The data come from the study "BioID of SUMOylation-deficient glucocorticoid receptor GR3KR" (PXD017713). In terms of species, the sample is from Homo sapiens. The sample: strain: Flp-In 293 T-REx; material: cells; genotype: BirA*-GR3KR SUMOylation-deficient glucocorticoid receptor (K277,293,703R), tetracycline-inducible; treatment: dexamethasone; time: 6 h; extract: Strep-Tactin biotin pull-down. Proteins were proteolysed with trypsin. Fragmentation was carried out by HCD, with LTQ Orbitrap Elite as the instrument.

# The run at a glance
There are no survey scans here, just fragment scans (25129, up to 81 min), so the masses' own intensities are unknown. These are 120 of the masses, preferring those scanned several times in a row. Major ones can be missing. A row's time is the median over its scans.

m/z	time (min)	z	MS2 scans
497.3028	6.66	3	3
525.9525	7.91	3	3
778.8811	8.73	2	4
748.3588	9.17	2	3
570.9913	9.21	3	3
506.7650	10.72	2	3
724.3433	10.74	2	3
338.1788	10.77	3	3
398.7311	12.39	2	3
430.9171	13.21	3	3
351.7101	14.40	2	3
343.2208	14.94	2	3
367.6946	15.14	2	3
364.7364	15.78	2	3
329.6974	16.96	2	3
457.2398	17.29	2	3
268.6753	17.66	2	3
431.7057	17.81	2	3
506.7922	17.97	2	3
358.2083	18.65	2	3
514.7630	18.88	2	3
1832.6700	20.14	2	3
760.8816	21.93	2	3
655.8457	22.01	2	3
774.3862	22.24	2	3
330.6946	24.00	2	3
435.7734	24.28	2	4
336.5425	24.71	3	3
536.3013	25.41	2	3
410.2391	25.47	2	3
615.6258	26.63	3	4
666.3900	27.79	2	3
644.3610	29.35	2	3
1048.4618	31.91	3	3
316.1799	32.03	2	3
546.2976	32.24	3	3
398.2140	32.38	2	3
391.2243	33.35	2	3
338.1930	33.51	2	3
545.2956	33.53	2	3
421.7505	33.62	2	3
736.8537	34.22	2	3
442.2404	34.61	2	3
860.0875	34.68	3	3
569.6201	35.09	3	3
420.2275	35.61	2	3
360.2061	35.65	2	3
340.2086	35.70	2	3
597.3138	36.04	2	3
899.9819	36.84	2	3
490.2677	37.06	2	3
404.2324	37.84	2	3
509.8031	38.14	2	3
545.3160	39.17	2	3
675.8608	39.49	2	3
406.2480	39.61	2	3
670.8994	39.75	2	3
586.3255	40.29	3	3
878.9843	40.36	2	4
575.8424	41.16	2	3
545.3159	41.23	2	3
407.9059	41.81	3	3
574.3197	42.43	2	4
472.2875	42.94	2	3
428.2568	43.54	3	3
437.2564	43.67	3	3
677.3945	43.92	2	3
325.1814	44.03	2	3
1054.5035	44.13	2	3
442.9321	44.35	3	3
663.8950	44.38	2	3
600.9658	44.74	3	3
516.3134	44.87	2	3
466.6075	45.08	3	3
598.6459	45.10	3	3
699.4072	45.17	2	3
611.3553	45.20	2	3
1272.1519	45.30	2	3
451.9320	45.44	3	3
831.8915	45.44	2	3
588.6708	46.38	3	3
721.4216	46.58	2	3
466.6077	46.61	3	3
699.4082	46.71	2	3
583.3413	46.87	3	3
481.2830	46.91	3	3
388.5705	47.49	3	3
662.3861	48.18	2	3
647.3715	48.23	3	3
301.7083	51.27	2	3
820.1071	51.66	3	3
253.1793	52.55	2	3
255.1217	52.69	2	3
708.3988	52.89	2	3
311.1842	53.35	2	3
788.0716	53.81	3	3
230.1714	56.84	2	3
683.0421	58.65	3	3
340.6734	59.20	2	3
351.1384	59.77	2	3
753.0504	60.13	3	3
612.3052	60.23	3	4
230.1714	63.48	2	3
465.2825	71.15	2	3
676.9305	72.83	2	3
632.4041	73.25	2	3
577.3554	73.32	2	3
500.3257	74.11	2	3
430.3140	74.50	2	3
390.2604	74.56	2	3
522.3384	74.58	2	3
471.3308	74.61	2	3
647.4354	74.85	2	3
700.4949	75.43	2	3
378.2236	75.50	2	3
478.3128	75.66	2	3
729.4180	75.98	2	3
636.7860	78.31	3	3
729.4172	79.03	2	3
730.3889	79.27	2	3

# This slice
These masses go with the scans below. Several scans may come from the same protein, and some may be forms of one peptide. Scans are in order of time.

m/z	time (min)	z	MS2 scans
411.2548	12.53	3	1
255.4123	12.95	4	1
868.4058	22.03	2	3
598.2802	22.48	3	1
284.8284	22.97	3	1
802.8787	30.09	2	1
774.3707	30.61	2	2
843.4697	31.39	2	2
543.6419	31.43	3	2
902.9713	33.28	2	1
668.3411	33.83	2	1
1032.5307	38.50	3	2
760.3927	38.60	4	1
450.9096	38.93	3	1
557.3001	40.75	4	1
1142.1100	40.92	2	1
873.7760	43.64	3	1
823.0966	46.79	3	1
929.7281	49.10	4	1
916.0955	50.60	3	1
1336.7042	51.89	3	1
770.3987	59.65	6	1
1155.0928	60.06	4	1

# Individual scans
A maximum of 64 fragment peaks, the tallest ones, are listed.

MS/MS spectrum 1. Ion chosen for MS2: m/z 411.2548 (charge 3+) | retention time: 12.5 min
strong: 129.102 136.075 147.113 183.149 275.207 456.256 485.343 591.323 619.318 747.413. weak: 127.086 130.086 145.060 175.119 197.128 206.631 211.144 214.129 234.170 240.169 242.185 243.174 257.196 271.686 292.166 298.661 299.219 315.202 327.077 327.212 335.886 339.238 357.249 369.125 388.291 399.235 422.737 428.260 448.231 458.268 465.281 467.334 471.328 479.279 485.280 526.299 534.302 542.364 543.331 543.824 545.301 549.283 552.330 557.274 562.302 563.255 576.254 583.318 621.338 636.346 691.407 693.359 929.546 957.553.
Marked peaks:
y1 +K	147.11
y2 +K	275.21
y3 +I	388.29
y4 +P	485.34
y4++	243.17
b1 +(+57.02)-R	214.13
b2 +L	327.21
b3 +E	456.26
b4 +Y	619.32
b5 +K	747.41
b6++ +P	422.74
b7 +I	957.55
b7++	479.28
b8++ +K	543.33
y1-H2O	129.10
y1-NH3	130.09
y2-H2O	257.20
y4-H2O	467.33
a2	299.22
a3	428.26
a4	591.32
internal-PI-CO	183.15
internal-PI	211.14
internal-IK	242.19
internal-YK	292.17
internal-KPI	339.24
Imm-Y	136.08
Leading candidate: (+57.02)-RLEYKPIKK - strong
Source protein: Pyruvate carboxylase, mitochondrial (PC, P11498)

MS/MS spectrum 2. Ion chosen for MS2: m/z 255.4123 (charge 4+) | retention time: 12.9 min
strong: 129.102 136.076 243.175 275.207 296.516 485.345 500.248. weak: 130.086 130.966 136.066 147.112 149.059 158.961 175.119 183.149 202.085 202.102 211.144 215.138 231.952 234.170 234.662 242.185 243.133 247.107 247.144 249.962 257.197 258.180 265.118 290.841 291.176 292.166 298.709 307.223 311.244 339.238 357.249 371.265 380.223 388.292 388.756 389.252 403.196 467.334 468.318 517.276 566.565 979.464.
Compared with scan 1, this peptide measures about 213.12 Da lighter. Recurring here: scan 1's y1, y2, y3, y4 and y4++. Moved by the same mass: scan 1's b3 to 243.13 (b2 here).
Marked peaks:
y1 +K	147.11
y2 +K	275.21
y3 +I	388.29
y4 +P	485.35
y4++	243.18
y5++ +K	307.22
y6++ +Y	388.76
b2 +LE	243.13
y1-H2O	129.10
y1-NH3	130.09
y2-H2O	257.20
y2-NH3	258.18
y3-NH3	371.27
y4-H2O	467.33
y4-NH3	468.32
y4-NH3++	234.66
y5-NH3++	298.71
a2	215.14
internal-KPI	339.24
Imm-Y	136.08
Leading candidate: LEYKPIKK - very strong
Source protein: Pyruvate carboxylase, mitochondrial (PC, P11498)

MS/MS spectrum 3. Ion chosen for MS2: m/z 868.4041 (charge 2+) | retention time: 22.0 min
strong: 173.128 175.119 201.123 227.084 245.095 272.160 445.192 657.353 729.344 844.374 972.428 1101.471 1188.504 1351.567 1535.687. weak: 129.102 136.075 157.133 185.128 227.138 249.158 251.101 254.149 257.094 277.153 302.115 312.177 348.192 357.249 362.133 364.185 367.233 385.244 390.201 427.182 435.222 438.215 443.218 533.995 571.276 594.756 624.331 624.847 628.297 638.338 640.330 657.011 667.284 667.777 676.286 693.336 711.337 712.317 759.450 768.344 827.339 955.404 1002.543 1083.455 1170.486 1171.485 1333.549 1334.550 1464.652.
Marked peaks:
y1 +R	175.12
y2 +H	312.18
y3 +M	443.22
y4 +Q	571.28
y5 +G	628.30
y6 +T	729.34
y7 +D	844.37
y8 +Q	972.43
y9 +E	1101.47
y10 +S	1188.50
y10++	594.76
y11 +Y	1351.57
y11++	676.29
y12 +I	1464.65
y13 +A	1535.69
y13++	768.34
b2 +TV	201.12
b3 +A	272.16
b4 +I	385.24
y6-H2O	711.34
y6-NH3	712.32
y7-NH3	827.34
y8-NH3	955.40
y9-H2O	1083.46
y10-H2O	1170.49
y10-NH3	1171.49
y11-H2O	1333.55
y11-NH3	1334.55
y11-H2O++	667.28
y11-NH3++	667.78
b3-H2O	254.15
b4-H2O	367.23
a2	173.13
a4	357.25
internal-AI-CO	157.13
internal-AI	185.13
internal-IY-CO	249.16
internal-YS	251.10
internal-IY	277.15
internal-AIY	348.19
internal-IYS	364.19
internal-AIYS	435.22
Imm-Y	136.08
Leading candidate: TVAIYSEQDTGQMHR - very strong
Source protein: Pyruvate carboxylase, mitochondrial (PC, P11498)

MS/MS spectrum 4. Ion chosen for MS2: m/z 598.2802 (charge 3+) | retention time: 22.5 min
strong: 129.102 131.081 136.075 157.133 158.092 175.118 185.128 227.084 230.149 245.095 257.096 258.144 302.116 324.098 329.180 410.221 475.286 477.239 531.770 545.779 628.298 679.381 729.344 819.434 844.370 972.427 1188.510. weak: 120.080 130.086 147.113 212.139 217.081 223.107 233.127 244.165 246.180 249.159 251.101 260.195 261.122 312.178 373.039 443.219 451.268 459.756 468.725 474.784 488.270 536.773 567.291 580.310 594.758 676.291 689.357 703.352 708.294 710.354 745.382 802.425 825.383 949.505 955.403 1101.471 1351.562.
Compared with scan 3, this peptide measures about 57.03 Da heavier. Recurring here: scan 3's y6, y7, y8, y9, y10, y10++, y11 and y11++. Moved by the same mass: scan 3's b2 to 258.14, b3 to 329.18.
Marked peaks:
y1 +R	175.12
y2 +H	312.18
y3 +M	443.22
y5 +GQ	628.30
y6 +T	729.34
y7 +D	844.37
y8 +Q	972.43
y9 +E	1101.47
y10 +S	1188.51
y10++	594.76
y11 +Y	1351.56
y11++	676.29
b2 +(+57.02)-TV	258.14
b3 +A	329.18
y1-NH3	158.09
y8-NH3	955.40
a1	131.08
a2	230.15
Imm-Y	136.08
Leading candidate: (+57.02)-TVAIYSEQDTGQMHR - weak
Source protein: Pyruvate carboxylase, mitochondrial (PC, P11498), if the peptide is right

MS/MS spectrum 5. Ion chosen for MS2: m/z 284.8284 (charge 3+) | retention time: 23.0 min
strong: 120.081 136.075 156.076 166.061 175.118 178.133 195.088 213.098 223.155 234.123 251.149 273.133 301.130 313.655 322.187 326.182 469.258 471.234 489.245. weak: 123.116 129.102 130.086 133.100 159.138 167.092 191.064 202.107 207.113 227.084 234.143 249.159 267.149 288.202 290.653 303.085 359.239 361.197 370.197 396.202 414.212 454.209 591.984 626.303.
Marked peaks:
y1 +H	156.08
y2 +G	213.10
y3 +L	326.18
y4 +Y	489.25
y5 +H	626.30
y5++	313.66
y6++ +L	370.20
y2-H2O	195.09
y4-H2O	471.23
internal-LH-CO	223.16
internal-LH	251.15
internal-HY-CO	273.13
internal-HY	301.13
internal-LHY	414.21
Imm-Y	136.08
Leading candidate: LLHYLGH - very strong
Source protein: Pyruvate carboxylase, mitochondrial (PC, P11498)

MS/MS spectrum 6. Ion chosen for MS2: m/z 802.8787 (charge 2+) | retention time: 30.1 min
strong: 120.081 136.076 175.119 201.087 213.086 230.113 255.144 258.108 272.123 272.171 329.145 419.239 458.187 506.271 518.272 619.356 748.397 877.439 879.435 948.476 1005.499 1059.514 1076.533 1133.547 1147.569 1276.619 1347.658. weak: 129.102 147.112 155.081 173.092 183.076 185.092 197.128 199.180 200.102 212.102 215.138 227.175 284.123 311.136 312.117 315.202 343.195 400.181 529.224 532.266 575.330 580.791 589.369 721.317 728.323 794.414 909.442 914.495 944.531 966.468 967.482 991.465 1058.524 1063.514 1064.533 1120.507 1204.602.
Marked peaks:
y1 +R	175.12
y2 +P	272.17
y3 +F	419.24
y4 +S	506.27
y5 +L	619.36
y6 +E	748.40
y7 +E	877.44
y8 +A	948.48
y9 +Q	1076.53
y10 +A	1147.57
y11 +E	1276.62
y12 +A	1347.66
b2 +(+57.02)-AE	258.11
b3 +A	329.15
b4 +E	458.19
b5 +A	529.22
b7 +QA	728.32
y2-NH3	255.14
y9-H2O	1058.52
y9-NH3	1059.51
b3-H2O	311.14
a2	230.11
internal-EA-CO	173.09
internal-EA-H2O	183.08
internal-AQ	200.10
internal-EA	201.09
internal-AEA	272.12
internal-AEAQ	400.18
Imm-F	120.08
Leading candidate: (+57.02)-AEAEAQAEELSFPR - moderate
Source protein: Pyruvate carboxylase, mitochondrial (PC, P11498), if the peptide is right

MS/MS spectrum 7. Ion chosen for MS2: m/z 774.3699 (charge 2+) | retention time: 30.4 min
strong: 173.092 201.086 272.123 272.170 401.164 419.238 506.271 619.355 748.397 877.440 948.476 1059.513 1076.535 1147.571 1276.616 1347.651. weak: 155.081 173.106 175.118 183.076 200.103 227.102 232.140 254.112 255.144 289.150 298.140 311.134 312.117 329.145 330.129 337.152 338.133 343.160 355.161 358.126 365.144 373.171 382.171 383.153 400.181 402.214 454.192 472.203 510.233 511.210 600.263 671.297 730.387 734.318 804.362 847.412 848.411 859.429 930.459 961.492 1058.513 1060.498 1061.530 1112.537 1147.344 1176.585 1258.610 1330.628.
Marked peaks:
y1 +R	175.12
y2 +P	272.17
y3 +F	419.24
y4 +S	506.27
y5 +L	619.36
y6 +E	748.40
y7 +E	877.44
y8 +A	948.48
y9 +Q	1076.54
y10 +A	1147.57
y11 +E	1276.62
y12 +A	1347.65
b2 +AE	201.09
b3 +A	272.12
b4 +E	401.16
b5 +A	472.20
b6 +Q	600.26
b7 +A	671.30
y2-NH3	255.14
y3-NH3	402.21
y6-H2O	730.39
y7-H2O	859.43
y8-H2O	930.46
y9-NH3	1059.51
y11-H2O	1258.61
y12-NH3	1330.63
b2-H2O	183.08
b3-H2O	254.11
b4-H2O	383.15
b5-H2O	454.19
a2	173.09
a4	373.17
internal-AQ	200.10
internal-EAQ-H2O	311.13
internal-EAE-H2O	312.12
internal-EAQ	329.15
internal-EAE	330.13
internal-AEAQ	400.18
Leading candidate: AEAEAQAEELSFPR - very strong
Source protein: Pyruvate carboxylase, mitochondrial (PC, P11498)

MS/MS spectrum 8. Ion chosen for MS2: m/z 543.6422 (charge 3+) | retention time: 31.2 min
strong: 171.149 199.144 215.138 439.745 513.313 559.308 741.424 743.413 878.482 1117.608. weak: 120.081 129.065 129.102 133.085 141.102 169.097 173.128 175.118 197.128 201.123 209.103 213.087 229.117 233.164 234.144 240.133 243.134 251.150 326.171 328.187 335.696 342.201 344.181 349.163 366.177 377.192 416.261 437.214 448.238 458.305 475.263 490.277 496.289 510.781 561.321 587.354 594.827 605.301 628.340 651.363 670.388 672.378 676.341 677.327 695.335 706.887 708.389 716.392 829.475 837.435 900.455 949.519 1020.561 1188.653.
Marked peaks:
y1 +R	175.12
y3 +QL	416.26
y4 +P	513.31
y5 +D	628.34
y6 +L	741.42
y7 +H	878.48
y7++	439.75
y8 +A	949.52
y8++	475.26
y9 +A	1020.56
y9++	510.78
y10 +P	1117.61
y10++	559.31
y11 +A	1188.65
y11++	594.83
y12++ +I	651.36
b2 +VV	199.14
b3 +E	328.19
y4-NH3	496.29
y13-H2O++	706.89
a2	171.15
internal-AP-CO	141.10
internal-AP	169.10
internal-VE-CO	201.12
internal-AH	209.10
internal-DP	213.09
internal-EI-CO	215.14
internal-VE	229.12
internal-APA	240.13
internal-EI	243.13
internal-HL	251.15
internal-LDP	326.17
internal-VEI	342.20
internal-HLD	366.18
internal-PAAH	377.19
internal-AHLD	437.21
internal-PAAHL	490.28
internal-PAAHLD	605.30
Leading candidate: VVEIAPAAHLDPQLR - very strong
Source protein: Pyruvate carboxylase, mitochondrial (PC, P11498)

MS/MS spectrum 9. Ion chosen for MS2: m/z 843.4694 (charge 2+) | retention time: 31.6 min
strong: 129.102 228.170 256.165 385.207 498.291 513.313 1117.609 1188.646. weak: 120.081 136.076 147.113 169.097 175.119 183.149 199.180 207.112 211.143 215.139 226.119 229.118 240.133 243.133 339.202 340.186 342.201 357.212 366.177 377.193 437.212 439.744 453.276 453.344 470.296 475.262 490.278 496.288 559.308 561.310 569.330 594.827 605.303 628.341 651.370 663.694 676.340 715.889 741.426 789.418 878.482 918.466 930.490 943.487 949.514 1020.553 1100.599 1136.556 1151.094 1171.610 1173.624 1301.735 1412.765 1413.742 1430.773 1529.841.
Relative to scan 8, the neutral mass is about 57.02 Da heavier. The peaks in common include scan 8's y8, y8++, y9, y10, y10++, y11, y11++ and y12++. Moved by the same mass: that scan's b2 to 256.17, b3 to 385.21.
Marked peaks:
y1 +R	175.12
y4 +PQL	513.31
y5 +D	628.34
y6 +L	741.43
y7 +H	878.48
y7++	439.74
y8 +A	949.51
y8++	475.26
y9 +A	1020.55
y10 +P	1117.61
y10++	559.31
y11 +A	1188.65
y11++	594.83
y12 +I	1301.74
y12++	651.37
y13 +E	1430.77
y13++	715.89
y14 +V	1529.84
b2 +(+57.02)-VV	256.17
b3 +E	385.21
b4 +I	498.29
b5 +A	569.33
b11	1173.62
y4-NH3	496.29
y11-NH3	1171.61
y13-H2O	1412.77
y13-NH3	1413.74
a1	129.10
a2	228.17
a3	357.21
a4	470.30
internal-AP	169.10
internal-EI-CO	215.14
internal-PQ	226.12
internal-VE	229.12
internal-APA	240.13
internal-EI	243.13
internal-PQL	339.20
internal-VEI	342.20
internal-HLD	366.18
internal-PAAH	377.19
internal-AHLD	437.21
internal-PAAHL	490.28
internal-PAAHLD	605.30
Leading candidate: (+57.02)-VVEIAPAAHLDPQLR - moderate
Source protein: Pyruvate carboxylase, mitochondrial (PC, P11498), if the peptide is right

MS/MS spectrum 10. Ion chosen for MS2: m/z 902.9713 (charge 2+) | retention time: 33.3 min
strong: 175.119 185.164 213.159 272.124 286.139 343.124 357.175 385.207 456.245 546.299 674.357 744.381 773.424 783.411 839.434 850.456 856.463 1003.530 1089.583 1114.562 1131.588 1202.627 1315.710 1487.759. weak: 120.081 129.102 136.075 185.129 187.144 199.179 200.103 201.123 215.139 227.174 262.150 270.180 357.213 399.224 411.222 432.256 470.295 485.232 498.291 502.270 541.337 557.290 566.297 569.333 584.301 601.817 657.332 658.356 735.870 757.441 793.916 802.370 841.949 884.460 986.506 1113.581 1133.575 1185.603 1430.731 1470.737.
Marked peaks: nothing assigned
Leading candidate: none found

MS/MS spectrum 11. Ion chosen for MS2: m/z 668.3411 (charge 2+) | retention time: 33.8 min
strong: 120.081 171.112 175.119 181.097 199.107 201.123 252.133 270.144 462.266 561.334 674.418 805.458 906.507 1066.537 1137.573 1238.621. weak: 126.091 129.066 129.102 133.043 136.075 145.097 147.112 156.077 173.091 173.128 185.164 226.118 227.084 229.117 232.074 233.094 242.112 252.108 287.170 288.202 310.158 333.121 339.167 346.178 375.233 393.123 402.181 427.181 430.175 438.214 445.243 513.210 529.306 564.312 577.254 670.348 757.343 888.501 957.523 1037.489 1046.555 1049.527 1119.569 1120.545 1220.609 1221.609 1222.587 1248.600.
Marked peaks:
y1 +R	175.12
y2 +L	288.20
y3 +S	375.23
y4 +S	462.27
y5 +V	561.33
y6 +L	674.42
y7 +M	805.46
y8 +T	906.51
y9 +C(+57.02)	1066.54
y10 +A	1137.57
y11 +T	1238.62
b2 +PT	199.11
b3 +A	270.14
b4 +C(+57.02)	430.18
y4-NH3	445.24
y8-H2O	888.50
y10-H2O	1119.57
y10-NH3	1120.55
y11-H2O	1220.61
b2-H2O	181.10
b3-H2O	252.13
b5-H2O	513.21
a2	171.11
a4	402.18
internal-TA-CO	145.10
internal-TA	173.09
internal-SL-CO	173.13
internal-SL	201.12
internal-AC(+57.02)	232.07
internal-TM	233.09
internal-TAC(+57.02)	333.12
internal-TML	346.18
internal-C(+57.02)TM	393.12
Imm-C(cam)	133.04
y11-H2O isotope	1221.61
Leading candidate: PTAC(+57.02)TMLVSSLR - very strong
Source protein: Pyruvate carboxylase, mitochondrial (PC, P11498)

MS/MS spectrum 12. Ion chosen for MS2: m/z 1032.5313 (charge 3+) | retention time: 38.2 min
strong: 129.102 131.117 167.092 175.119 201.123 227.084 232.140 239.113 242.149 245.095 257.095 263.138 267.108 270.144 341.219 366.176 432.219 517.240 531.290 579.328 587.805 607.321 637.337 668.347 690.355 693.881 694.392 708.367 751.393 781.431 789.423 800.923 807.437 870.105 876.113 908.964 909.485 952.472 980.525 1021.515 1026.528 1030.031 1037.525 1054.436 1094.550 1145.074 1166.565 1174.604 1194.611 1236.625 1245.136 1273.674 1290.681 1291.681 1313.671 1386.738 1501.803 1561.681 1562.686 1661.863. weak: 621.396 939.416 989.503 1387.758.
Marked peaks:
y1 +R	175.12
y2 +G	232.14
y4 +AE	432.22
y5 +V	531.29
y6 +H	668.35
y7 +I	781.43
y8 +Q	909.49
y9 +A	980.53
y10 +H(+57.02)	1174.60
y10++	587.81
y11 +V	1273.67
y11++	637.34
y12++ +L	693.88
y13++ +D	751.39
y14++ +V	800.92
y16++ +TD	908.96
y18++ +EI	1030.03
y19++ +E	1094.55
y20++ +T	1145.07
y21++ +V	1194.61
y22++ +T	1245.14
y23++ +H	1313.67
b2 +LQ	242.15
b3 +V	341.22
b5 +EH	607.32
b6 +T	708.37
b7 +V	807.44
b9 +TE	1037.53
b10 +E	1166.57
y18-NH3++	1021.52
y22-NH3++	1236.63
b6-H2O	690.36
b7-H2O	789.42
a5	579.33
precursor-H2O+++	1026.53
internal-TV	201.12
internal-HT	239.11
internal-EH	267.11
internal-VEH	366.18
Leading candidate: LQVEHTVTEEITDVDLVH(+57.02)AQIHVAEGR - strong
Source protein: Pyruvate carboxylase, mitochondrial (PC, P11498)

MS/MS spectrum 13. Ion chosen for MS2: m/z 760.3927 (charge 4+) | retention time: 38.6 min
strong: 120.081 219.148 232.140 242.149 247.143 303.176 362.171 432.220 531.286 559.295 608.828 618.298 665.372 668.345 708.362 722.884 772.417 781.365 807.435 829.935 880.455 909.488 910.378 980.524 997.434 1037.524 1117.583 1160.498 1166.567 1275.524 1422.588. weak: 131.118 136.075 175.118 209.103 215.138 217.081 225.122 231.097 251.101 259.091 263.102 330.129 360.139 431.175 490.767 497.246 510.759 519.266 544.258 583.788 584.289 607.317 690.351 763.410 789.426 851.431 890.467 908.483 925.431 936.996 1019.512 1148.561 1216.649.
Against scan 12, the neutral mass is about 57.03 Da lighter. Shared peaks include scan 12's b10, y1, y2, y4, y5, y6, y8 and y9. Moved by the same mass, divided by the ion's charge: that scan's y10 to 1117.58, y10++ to 559.30, y11 to 1216.65, y11++ to 608.83, y12++ to 665.37.
Marked peaks:
y1 +R	175.12
y2 +G	232.14
y4 +AE	432.22
y5 +V	531.29
y6 +H	668.35
y8 +QI	909.49
y9 +A	980.52
y9++	490.77
y10 +H	1117.58
y10++	559.30
y11 +V	1216.65
y11++	608.83
y12++ +L	665.37
y13++ +D	722.88
y14++ +V	772.42
y15++ +D	829.94
y16++ +T	880.46
y17++ +I	937.00
b2 +LQ	242.15
b5 +VEH	607.32
b6 +T	708.36
b7 +V	807.44
b8 +T	908.48
b9 +E	1037.52
b9++	519.27
b10 +E	1166.57
b10++	583.79
b2-NH3	225.12
b6-H2O	690.35
b7-H2O	789.43
b8-H2O	890.47
b9-H2O	1019.51
b10-H2O	1148.56
internal-HA	209.10
internal-IT	215.14
internal-TD	217.08
internal-TE	231.10
internal-EE	259.09
internal-DVD	330.13
internal-TEE	360.14
internal-TDVD	431.18
b10++ isotope	584.29
Leading candidate: LQVEHTVTEEITDVDLVHAQIHVAEGR - very strong
Source protein: Pyruvate carboxylase, mitochondrial (PC, P11498)
Probably mixed in: VFDYSEYWEGAR [z=2] - b2 247.14, y3 303.18, b3 362.17, y5 618.30, y6 781.37, y8 997.43, y9 1160.50, y10 1275.52, y11 1422.59

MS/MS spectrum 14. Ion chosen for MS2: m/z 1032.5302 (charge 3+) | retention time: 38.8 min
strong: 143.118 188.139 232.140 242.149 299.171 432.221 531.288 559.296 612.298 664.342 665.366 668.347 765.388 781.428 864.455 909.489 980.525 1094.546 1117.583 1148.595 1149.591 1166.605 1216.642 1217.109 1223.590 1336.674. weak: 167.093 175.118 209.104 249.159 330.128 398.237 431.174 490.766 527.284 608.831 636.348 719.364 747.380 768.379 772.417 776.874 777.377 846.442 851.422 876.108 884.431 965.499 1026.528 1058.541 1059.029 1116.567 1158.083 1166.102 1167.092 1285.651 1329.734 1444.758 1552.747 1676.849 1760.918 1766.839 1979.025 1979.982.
Same precursor as scan 12. A modification may sit on another residue here, which would move the fragments between the two sites. The peaks in common include scan 12's y1, y2, y4, y5, y6, y7, y8 and y9.
Marked peaks:
y1 +R	175.12
y2 +G	232.14
y4 +AE	432.22
y5 +V	531.29
y6 +H	668.35
y7 +I	781.43
y8 +Q	909.49
y9 +A	980.53
y9++	490.77
y10 +H	1117.58
y10++	559.30
y11 +V	1216.64
y11++	608.83
y12 +L	1329.73
y12++	665.37
y13 +D	1444.76
y14++ +V	772.42
y20++	1116.57
y21++ +V	1166.10
b2 +(+57.02)-LQ	299.17
b3 +V	398.24
b4 +E	527.28
b5 +H	664.34
b6 +T	765.39
b7 +V	864.46
b8 +T	965.50
b9 +E	1094.55
b10 +E	1223.59
b10++	612.30
b11 +I	1336.67
b12++ +T	719.36
b13 +D	1552.75
b13++	776.87
b15 +VD	1766.84
b18++ +LVH	1058.54
b20++ +AQ	1158.08
b6-H2O	747.38
b7-H2O	846.44
a1	143.12
a5	636.35
precursor-H2O+++	1026.53
internal-HA	209.10
internal-QI	242.15
internal-DVD	330.13
internal-TDVD	431.17
b13++ isotope	777.38
y21++ isotope	1166.61
Leading candidate: (+57.02)-LQVEHTVTEEITDVDLVHAQIHVAEGR - moderate
Source protein: Pyruvate carboxylase, mitochondrial (PC, P11498), if the peptide is right

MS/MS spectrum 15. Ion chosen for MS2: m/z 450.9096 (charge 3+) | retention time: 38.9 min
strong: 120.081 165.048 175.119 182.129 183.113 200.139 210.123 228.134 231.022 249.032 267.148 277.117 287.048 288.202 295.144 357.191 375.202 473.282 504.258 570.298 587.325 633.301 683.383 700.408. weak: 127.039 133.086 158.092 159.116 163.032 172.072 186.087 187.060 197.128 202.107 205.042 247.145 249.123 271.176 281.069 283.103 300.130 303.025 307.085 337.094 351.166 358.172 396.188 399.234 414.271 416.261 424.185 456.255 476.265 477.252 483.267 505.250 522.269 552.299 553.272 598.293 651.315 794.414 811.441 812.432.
Marked peaks:
y1 +R	175.12
y2 +L	288.20
y3 +Q	416.26
y4 +G	473.28
y5 +N	587.33
y6 +L	700.41
b2 +QV	228.13
b3 +F	375.20
b4 +F	522.27
b5 +E	651.32
y1-NH3	158.09
y2-NH3	271.18
y3-NH3	399.23
y4-NH3	456.26
y5-NH3	570.30
y6-NH3	683.38
y7-H2O	811.44
y7-NH3	812.43
b2-H2O	210.12
b3-H2O	357.19
b3-NH3	358.17
b4-H2O	504.26
b5-H2O	633.30
a2	200.14
internal-NG	172.07
internal-GQ	186.09
internal-VF	247.15
internal-FE-CO	249.12
internal-FF-CO	267.15
internal-FE	277.12
internal-FF	295.14
internal-NGQ	300.13
internal-FFE	424.19
Imm-F	120.08
Leading candidate: QVFFELNGQLR - very strong
Source protein: Pyruvate carboxylase, mitochondrial (PC, P11498)

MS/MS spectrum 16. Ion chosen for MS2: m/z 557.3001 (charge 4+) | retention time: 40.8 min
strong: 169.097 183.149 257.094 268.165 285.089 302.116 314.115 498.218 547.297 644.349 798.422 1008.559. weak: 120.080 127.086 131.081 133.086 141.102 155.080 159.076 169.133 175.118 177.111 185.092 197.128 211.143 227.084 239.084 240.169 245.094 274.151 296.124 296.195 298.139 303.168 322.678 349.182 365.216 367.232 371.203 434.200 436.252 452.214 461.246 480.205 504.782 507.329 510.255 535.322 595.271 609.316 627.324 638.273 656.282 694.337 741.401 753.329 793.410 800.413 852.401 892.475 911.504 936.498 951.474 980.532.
Marked peaks:
y1 +R	175.12
y5	547.30
y5++	274.15
y6 +P	644.35
y6++	322.68
y7 +P	741.40
y7++	371.20
y8 +G	798.42
y9 +I	911.50
y10 +P	1008.56
y10++	504.78
b2 +AS	159.08
b7	656.28
b9 +PV	852.40
b10 +V	951.47
y6-NH3	627.32
b7-H2O	638.27
a2	131.08
internal-VPA	268.17
internal-PVV	296.20
internal-PAVP	365.22
internal-VVPA	367.23
internal-PSPTD	498.22
internal-PTDPV	510.26
internal-PAVPIG	535.32
internal-PSPTDP	595.27
Imm-F	120.08
Leading candidate: ASPSPTDPVVPAVPIGPPPAGFR - very strong
Source protein: Pyruvate carboxylase, mitochondrial (PC, P11498)

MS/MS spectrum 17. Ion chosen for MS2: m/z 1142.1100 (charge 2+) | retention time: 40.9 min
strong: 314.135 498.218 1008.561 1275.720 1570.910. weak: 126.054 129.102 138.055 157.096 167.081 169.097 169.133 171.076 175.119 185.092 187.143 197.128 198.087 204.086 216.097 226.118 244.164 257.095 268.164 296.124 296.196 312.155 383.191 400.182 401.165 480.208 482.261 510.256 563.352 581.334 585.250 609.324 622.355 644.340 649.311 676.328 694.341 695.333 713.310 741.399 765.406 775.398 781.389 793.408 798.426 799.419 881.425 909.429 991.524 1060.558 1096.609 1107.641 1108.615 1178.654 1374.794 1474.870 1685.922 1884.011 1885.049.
Against scan 16, the neutral mass is about 57.03 Da heavier. Recurring here: that scan's y1, y6, y7, y8 and y10. Moved by the same mass: scan 16's b7 to 713.31, b9 to 909.43.
Marked peaks:
y1 +R	175.12
y6	644.34
y7 +P	741.40
y8 +G	798.43
y10 +PI	1008.56
y11 +V	1107.64
y12 +A	1178.65
y13 +P	1275.72
y14 +V	1374.79
y16 +PV	1570.91
y17 +D	1685.92
y19 +PT	1884.01
b2 +(+57.02)-AS	216.10
b4 +PS	400.18
b7 +PTD	713.31
b9 +PV	909.43
y8-NH3	781.39
y10-NH3	991.52
b2-H2O	198.09
internal-SP-CO	157.10
internal-SP-H2O	167.08
internal-PA	169.10
internal-PV-CO	169.13
internal-SP	185.09
internal-PV	197.13
internal-PAG	226.12
internal-VPA	268.16
internal-PTD-H2O	296.12
internal-PVV	296.20
internal-DPV	312.16
internal-PTD	314.14
internal-PSPT	383.19
internal-SPTD	401.17
internal-PSPTD	498.22
internal-PTDPV	510.26
internal-PVVPAV	563.35
internal-PTDPVV	609.32
Leading candidate: (+57.02)-ASPSPTDPVVPAVPIGPPPAGFR - moderate
Source protein: Pyruvate carboxylase, mitochondrial (PC, P11498), if the peptide is right

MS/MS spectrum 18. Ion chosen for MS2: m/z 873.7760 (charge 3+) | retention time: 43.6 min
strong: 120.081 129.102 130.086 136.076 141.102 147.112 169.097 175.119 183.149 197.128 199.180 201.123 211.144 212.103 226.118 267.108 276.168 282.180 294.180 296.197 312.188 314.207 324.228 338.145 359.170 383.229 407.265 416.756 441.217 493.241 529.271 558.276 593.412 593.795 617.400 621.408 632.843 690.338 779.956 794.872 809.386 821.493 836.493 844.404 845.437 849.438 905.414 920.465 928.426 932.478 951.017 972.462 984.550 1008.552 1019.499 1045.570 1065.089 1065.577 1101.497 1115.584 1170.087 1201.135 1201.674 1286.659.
Marked peaks:
y1 +K	147.11
y2 +F	294.18
y3 +I	407.27
y5 +PI	617.40
y7 +GF	821.49
y8 +Y	984.55
y11 +SNT	1286.66
b2 +AP	169.10
b3 +I	282.18
b4 +T	383.23
b8	849.44
b9 +A	920.47
b10++ +H	529.27
b11++ +E	593.80
b17++	928.43
y1-H2O	129.10
y1-NH3	130.09
y2-H2O	276.17
b15-H2O++	809.39
a2	141.10
internal-PII	324.23
internal-HEA	338.15
Imm-F	120.08
Imm-Y	136.08
Leading candidate: APITSLHEAHEFSNTYGFPIIFK - very strong
Source protein: Pyruvate carboxylase, mitochondrial (PC, P11498)

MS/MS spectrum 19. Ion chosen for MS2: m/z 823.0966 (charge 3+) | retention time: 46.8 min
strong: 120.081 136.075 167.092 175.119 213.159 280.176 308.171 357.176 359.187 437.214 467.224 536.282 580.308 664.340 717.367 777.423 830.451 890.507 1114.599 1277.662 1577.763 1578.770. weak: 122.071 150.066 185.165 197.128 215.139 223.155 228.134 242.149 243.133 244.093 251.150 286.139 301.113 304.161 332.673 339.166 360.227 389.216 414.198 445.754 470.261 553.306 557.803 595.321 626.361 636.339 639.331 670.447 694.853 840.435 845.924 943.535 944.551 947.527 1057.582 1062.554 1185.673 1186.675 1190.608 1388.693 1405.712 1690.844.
Marked peaks:
y1 +R	175.12
y2 +E	304.16
y3 +Y	467.22
y4 +L	580.31
y5 +H	717.37
y5++	359.19
y6 +L	830.45
y7 +I	943.54
y8 +N	1057.58
y9 +G	1114.60
y9++	557.80
y10 +Y	1277.66
y10++	639.33
y11 +Q	1405.71
y13 +GD	1577.76
y14 +L	1690.84
y14++	845.92
b2 +H(+57.02)I	308.17
b3 +E	437.21
b4 +V	536.28
b5 +Q	664.34
b5++	332.67
b6 +I	777.42
b6++	389.22
b7 +L	890.51
b7++	445.75
b8 +G	947.53
b9 +D	1062.55
b10 +Q	1190.61
y11-NH3	1388.69
y11-NH3++	694.85
a1	167.09
a2	280.18
internal-IE-CO	215.14
internal-LH-CO	223.16
internal-VQ	228.13
internal-QI	242.15
internal-IE	243.13
internal-DQ	244.09
internal-LH	251.15
internal-LGD	286.14
internal-GDQ	301.11
internal-EVQ-H2O	339.17
internal-EVQ	357.18
internal-LGDQ	414.20
internal-IEVQ	470.26
Imm-Y	136.08
y13 isotope	1578.77
Leading candidate: H(+57.02)IEVQILGDQYGNILHLYER - very weak; else (+57.02)-HIEVQILGDQYGNILHLYER - very weak
Localization is not certain.
Source protein: Pyruvate carboxylase, mitochondrial (PC, P11498), if the peptide is right

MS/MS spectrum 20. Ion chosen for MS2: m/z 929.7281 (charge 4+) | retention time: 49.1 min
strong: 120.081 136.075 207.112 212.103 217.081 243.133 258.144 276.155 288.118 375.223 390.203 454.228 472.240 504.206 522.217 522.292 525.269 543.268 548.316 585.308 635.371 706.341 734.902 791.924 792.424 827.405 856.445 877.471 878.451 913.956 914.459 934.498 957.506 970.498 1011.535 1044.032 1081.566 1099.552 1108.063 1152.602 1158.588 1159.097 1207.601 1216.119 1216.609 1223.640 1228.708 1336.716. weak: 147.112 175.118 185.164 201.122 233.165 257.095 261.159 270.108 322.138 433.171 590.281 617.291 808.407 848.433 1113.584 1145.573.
Marked peaks:
y1 +R	175.12
y5	585.31
y12++	734.90
y13++ +N	791.92
y14++ +E	856.45
y15++ +D	913.96
y16++ +I	970.50
y17++ +F	1044.03
y18++ +Q	1108.06
y19++ +T	1158.59
b8	957.51
y18-NH3++	1099.55
b7-NH3	827.41
a2	185.16
internal-GTV	258.14
internal-ELF	390.20
internal-NPEL	454.23
Imm-F	120.08
y13++ isotope	792.42
y15++ isotope	914.46
y19++ isotope	1159.10
Leading candidate: VLNNQQFLAGTVDTQFIDENPELFQLRPAQNR - strong
Source protein: Pyruvate carboxylase, mitochondrial (PC, P11498)

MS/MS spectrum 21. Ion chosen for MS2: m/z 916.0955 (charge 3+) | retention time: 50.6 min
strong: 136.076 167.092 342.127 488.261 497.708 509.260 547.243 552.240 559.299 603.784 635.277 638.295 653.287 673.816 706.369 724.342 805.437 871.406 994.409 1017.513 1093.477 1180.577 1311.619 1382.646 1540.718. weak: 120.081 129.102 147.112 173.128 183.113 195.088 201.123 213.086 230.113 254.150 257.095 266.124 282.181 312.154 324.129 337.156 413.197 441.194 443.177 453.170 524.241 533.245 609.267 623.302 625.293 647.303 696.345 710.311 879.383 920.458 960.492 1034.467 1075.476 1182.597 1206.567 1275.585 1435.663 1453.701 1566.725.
Marked peaks:
y1 +K	147.11
y3 +H(+57.02)F	488.26
y4 +A	559.30
y5 +F	706.37
y6 +V	805.44
y7 +D	920.46
y8 +P	1017.51
y8++	509.26
y9 +Y	1180.58
y10 +M	1311.62
y11 +A	1382.65
y12 +A	1453.70
y13 +S	1540.72
b2 +HG	195.09
b3 +E	324.13
b4 +E	453.17
b5 +V	552.24
b6 +T	653.29
b8 +PE	879.38
b9 +D	994.41
b9++	497.71
b10 +V	1093.48
b10++	547.24
b11 +L	1206.57
b11++	603.78
b12++ +S	647.30
b14 +AA	1435.66
b15 +M	1566.73
y1-H2O	129.10
b6-H2O	635.28
b10-H2O	1075.48
b12-H2O	1275.59
b12-H2O++	638.30
b13-H2O++	673.82
a2	167.09
a6	625.29
internal-VT-CO	173.13
internal-VT-H2O	183.11
internal-VT	201.12
internal-PD	213.09
internal-SAA	230.11
internal-AH(+57.02)	266.12
internal-PDV	312.15
internal-PED	342.13
internal-PEDV	441.19
internal-TPED	443.18
internal-PDVFAH(+57.02)	724.34
Imm-F	120.08
Imm-Y	136.08
Leading candidate: HGEEVTPEDVLSAAMYPDVFAH(+57.02)FK - moderate
Source protein: Pyruvate carboxylase, mitochondrial (PC, P11498), if the peptide is right

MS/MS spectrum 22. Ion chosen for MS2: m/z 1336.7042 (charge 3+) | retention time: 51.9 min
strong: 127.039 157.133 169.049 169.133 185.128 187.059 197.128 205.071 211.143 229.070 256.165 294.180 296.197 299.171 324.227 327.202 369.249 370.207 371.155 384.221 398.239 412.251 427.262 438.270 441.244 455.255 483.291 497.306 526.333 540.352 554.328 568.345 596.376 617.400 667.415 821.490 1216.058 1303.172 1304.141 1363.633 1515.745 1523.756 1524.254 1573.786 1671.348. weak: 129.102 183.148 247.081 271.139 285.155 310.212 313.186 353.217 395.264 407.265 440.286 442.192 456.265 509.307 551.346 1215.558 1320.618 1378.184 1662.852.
Marked peaks:
y2 +FK	294.18
y3 +I	407.27
y5 +PI	617.40
y7 +GF	821.49
y22++	1303.17
y27++	1523.76
y30++ +PVV	1671.35
b2 +AI	185.13
b3 +A	256.17
b4 +I	369.25
b5 +A	440.29
b7 +AG	568.35
b8 +V	667.42
y1-H2O	129.10
y30-NH3++	1662.85
a2	157.13
a7	540.35
internal-VPV	296.20
internal-AAGV	299.17
internal-IAAG	313.19
internal-PII	324.23
internal-AIAA	327.20
internal-GVPV	353.22
internal-PGTD	371.16
internal-VPVV	395.26
internal-PGTDA	442.19
y27++ isotope	1524.25
Leading candidate: AIAIAAGVPVVPGTDAPITSLHEAH(+57.02)EFSNTYGFPIIFK - very weak; else AIAIAAGVPVVPGTDAPITSLH(+57.02)EAHEFSNTYGFPIIFK - very weak
Localization is not certain.
Source protein: Pyruvate carboxylase, mitochondrial (PC, P11498), if the peptide is right

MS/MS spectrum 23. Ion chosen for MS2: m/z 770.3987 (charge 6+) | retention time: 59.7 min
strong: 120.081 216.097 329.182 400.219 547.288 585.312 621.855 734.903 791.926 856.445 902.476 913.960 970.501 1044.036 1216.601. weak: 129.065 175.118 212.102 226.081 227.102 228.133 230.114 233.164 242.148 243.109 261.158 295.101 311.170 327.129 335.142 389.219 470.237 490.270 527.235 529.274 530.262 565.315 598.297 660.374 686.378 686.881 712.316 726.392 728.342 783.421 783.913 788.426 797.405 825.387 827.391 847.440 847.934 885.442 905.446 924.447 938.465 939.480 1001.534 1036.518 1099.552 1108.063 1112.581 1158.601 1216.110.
Compared with scan 20, the neutral mass is about 901.47 Da heavier. Shared peaks include scan 20's y12++, y13++, y14++, y15++, y16++, y17++, y18++ and y19++.
Marked peaks:
y1 +R	175.12
y5	585.31
y9++	565.32
y10++ +L	621.86
y11++ +E	686.38
y12++ +P	734.90
y12+++	490.27
y13++ +N	791.93
y14++ +E	856.45
y15++ +D	913.96
y16++ +I	970.50
y17++ +F	1044.04
y18++ +Q	1108.06
y19++ +T	1158.60
y20++ +D	1216.11
b2 +TN	216.10
b3 +I	329.18
b4 +A	400.22
b5 +F	547.29
b6 +L	660.37
b7 +Q	788.43
b8 +N	902.48
b9 +V	1001.53
y9-NH3	1112.58
y12-NH3++	726.39
y13-NH3++	783.42
y14-H2O++	847.44
y14-NH3++	847.93
y15-NH3++	905.45
y18-NH3++	1099.55
b3-H2O	311.17
b5-H2O	529.27
b5-NH3	530.26
b8-NH3	885.44
internal-AG	129.07
internal-NP	212.10
internal-PE	227.10
internal-NI	228.13
internal-TQ	230.11
internal-FL-CO	233.16
internal-LQ	242.15
internal-QN	243.11
internal-FL	261.16
internal-FLQ	389.22
internal-LNNQ	470.24
Imm-F	120.08
y11++ isotope	686.88
y20++ isotope	1216.60
Leading candidate: TNIAFLQNVLNNQQFLAGTVDTQFIDENPELFQLRPAQNR - very strong
Source protein: Pyruvate carboxylase, mitochondrial (PC, P11498)

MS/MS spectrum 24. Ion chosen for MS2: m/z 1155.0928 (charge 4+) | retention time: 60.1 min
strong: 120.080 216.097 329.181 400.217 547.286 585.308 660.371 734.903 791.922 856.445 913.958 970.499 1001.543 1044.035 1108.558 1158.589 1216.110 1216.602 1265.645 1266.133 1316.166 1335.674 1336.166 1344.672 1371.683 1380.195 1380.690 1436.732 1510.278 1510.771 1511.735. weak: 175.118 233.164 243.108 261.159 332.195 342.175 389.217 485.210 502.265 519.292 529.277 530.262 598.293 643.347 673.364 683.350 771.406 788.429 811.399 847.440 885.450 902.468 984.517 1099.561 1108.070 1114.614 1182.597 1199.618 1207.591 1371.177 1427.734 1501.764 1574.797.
Same neutral mass as scan 23, in a different charge state and at about the same time. Recurring here: scan 23's y13++, y14++, y15++, y16++, y17++, y18++, y19++ and y20++.
Marked peaks:
y1 +R	175.12
y5	585.31
y12++	734.90
y13++ +N	791.92
y14++ +E	856.45
y15++ +D	913.96
y16++ +I	970.50
y17++ +F	1044.04
y18++ +Q	1108.07
y19++ +T	1158.59
y20++ +D	1216.11
y21++ +V	1265.65
y22++ +T	1316.17
y23++ +G	1344.67
y24++ +A	1380.20
y25++ +L	1436.73
y26++ +F	1510.28
b2 +TN	216.10
b3 +I	329.18
b4 +A	400.22
b5 +F	547.29
b6 +L	660.37
b7 +Q	788.43
b8 +N	902.47
b9 +V	1001.54
b10 +L	1114.61
y14-H2O++	847.44
y18-NH3++	1099.56
y20-NH3++	1207.59
y23-H2O++	1335.67
y23-NH3++	1336.17
y24-H2O++	1371.18
y24-NH3++	1371.68
y25-H2O++	1427.73
y26-NH3++	1501.76
b5-H2O	529.28
b5-NH3	530.26
b6-NH3	643.35
b7-NH3	771.41
b8-NH3	885.45
b9-NH3	984.52
a5	519.29
internal-FL-CO	233.16
internal-QN	243.11
internal-FL	261.16
internal-IAF	332.20
internal-QNV	342.18
internal-FLQ	389.22
internal-NNQQ	485.21
Imm-F	120.08
y20++ isotope	1216.60
y24++ isotope	1380.69
y26++ isotope	1510.77
Leading candidate: TNIAFLQNVLNNQQFLAGTVDTQFIDENPELFQLRPAQNR - very strong
Source protein: Pyruvate carboxylase, mitochondrial (PC, P11498)

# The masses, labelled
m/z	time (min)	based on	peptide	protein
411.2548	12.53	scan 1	(+57.02)-RLEYKPIKK	PC
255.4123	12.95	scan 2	LEYKPIKK	PC
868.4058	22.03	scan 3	TVAIYSEQDTGQMHR	PC
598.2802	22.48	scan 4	(+57.02)-TVAIYSEQDTGQMHR (uncertain)	PC, if the peptide is right
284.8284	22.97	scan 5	LLHYLGH	PC
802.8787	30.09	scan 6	(+57.02)-AEAEAQAEELSFPR (uncertain)	PC, if the peptide is right
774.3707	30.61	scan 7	AEAEAQAEELSFPR	PC
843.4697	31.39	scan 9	(+57.02)-VVEIAPAAHLDPQLR (uncertain)	PC, if the peptide is right
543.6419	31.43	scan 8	VVEIAPAAHLDPQLR	PC
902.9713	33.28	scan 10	unknown	-
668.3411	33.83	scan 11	PTAC(+57.02)TMLVSSLR	PC
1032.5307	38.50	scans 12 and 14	LQVEHTVTEEITDVDLVH(+57.02)AQIHVAEGR	PC
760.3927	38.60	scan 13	LQVEHTVTEEITDVDLVHAQIHVAEGR	PC
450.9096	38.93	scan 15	QVFFELNGQLR	PC
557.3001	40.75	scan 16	ASPSPTDPVVPAVPIGPPPAGFR	PC
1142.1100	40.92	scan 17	(+57.02)-ASPSPTDPVVPAVPIGPPPAGFR (uncertain)	PC, if the peptide is right
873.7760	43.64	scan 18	APITSLHEAHEFSNTYGFPIIFK	PC
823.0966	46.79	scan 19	H(+57.02)IEVQILGDQYGNILHLYER (only a guess)	PC, if the peptide is right
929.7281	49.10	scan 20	VLNNQQFLAGTVDTQFIDENPELFQLRPAQNR	PC
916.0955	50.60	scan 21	HGEEVTPEDVLSAAMYPDVFAH(+57.02)FK (uncertain)	PC, if the peptide is right
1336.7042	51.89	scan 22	AIAIAAGVPVVPGTDAPITSLHEAH(+57.02)EFSNTYGFPIIFK (only a guess)	PC, if the peptide is right
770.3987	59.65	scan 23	TNIAFLQNVLNNQQFLAGTVDTQFIDENPELFQLRPAQNR	PC
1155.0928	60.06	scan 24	TNIAFLQNVLNNQQFLAGTVDTQFIDENPELFQLRPAQNR	PC

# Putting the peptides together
- Scans 1, 2, 3, 5, 7, 8, 11, 12, 13, 15, 16, 18, 20, 23 and 24: 13 peptides of Pyruvate carboxylase, mitochondrial (PC, P11498). These scans cover residues 31-39, 63-77, 172-194, 274-288, 329-355, 457-496, 500-506, 520-542, 749-760, 929-942 and 1075-1085 of its 1178 residues. Scans 4, 6, 9, 14, 17, 19, 21 and 22 may belong here too.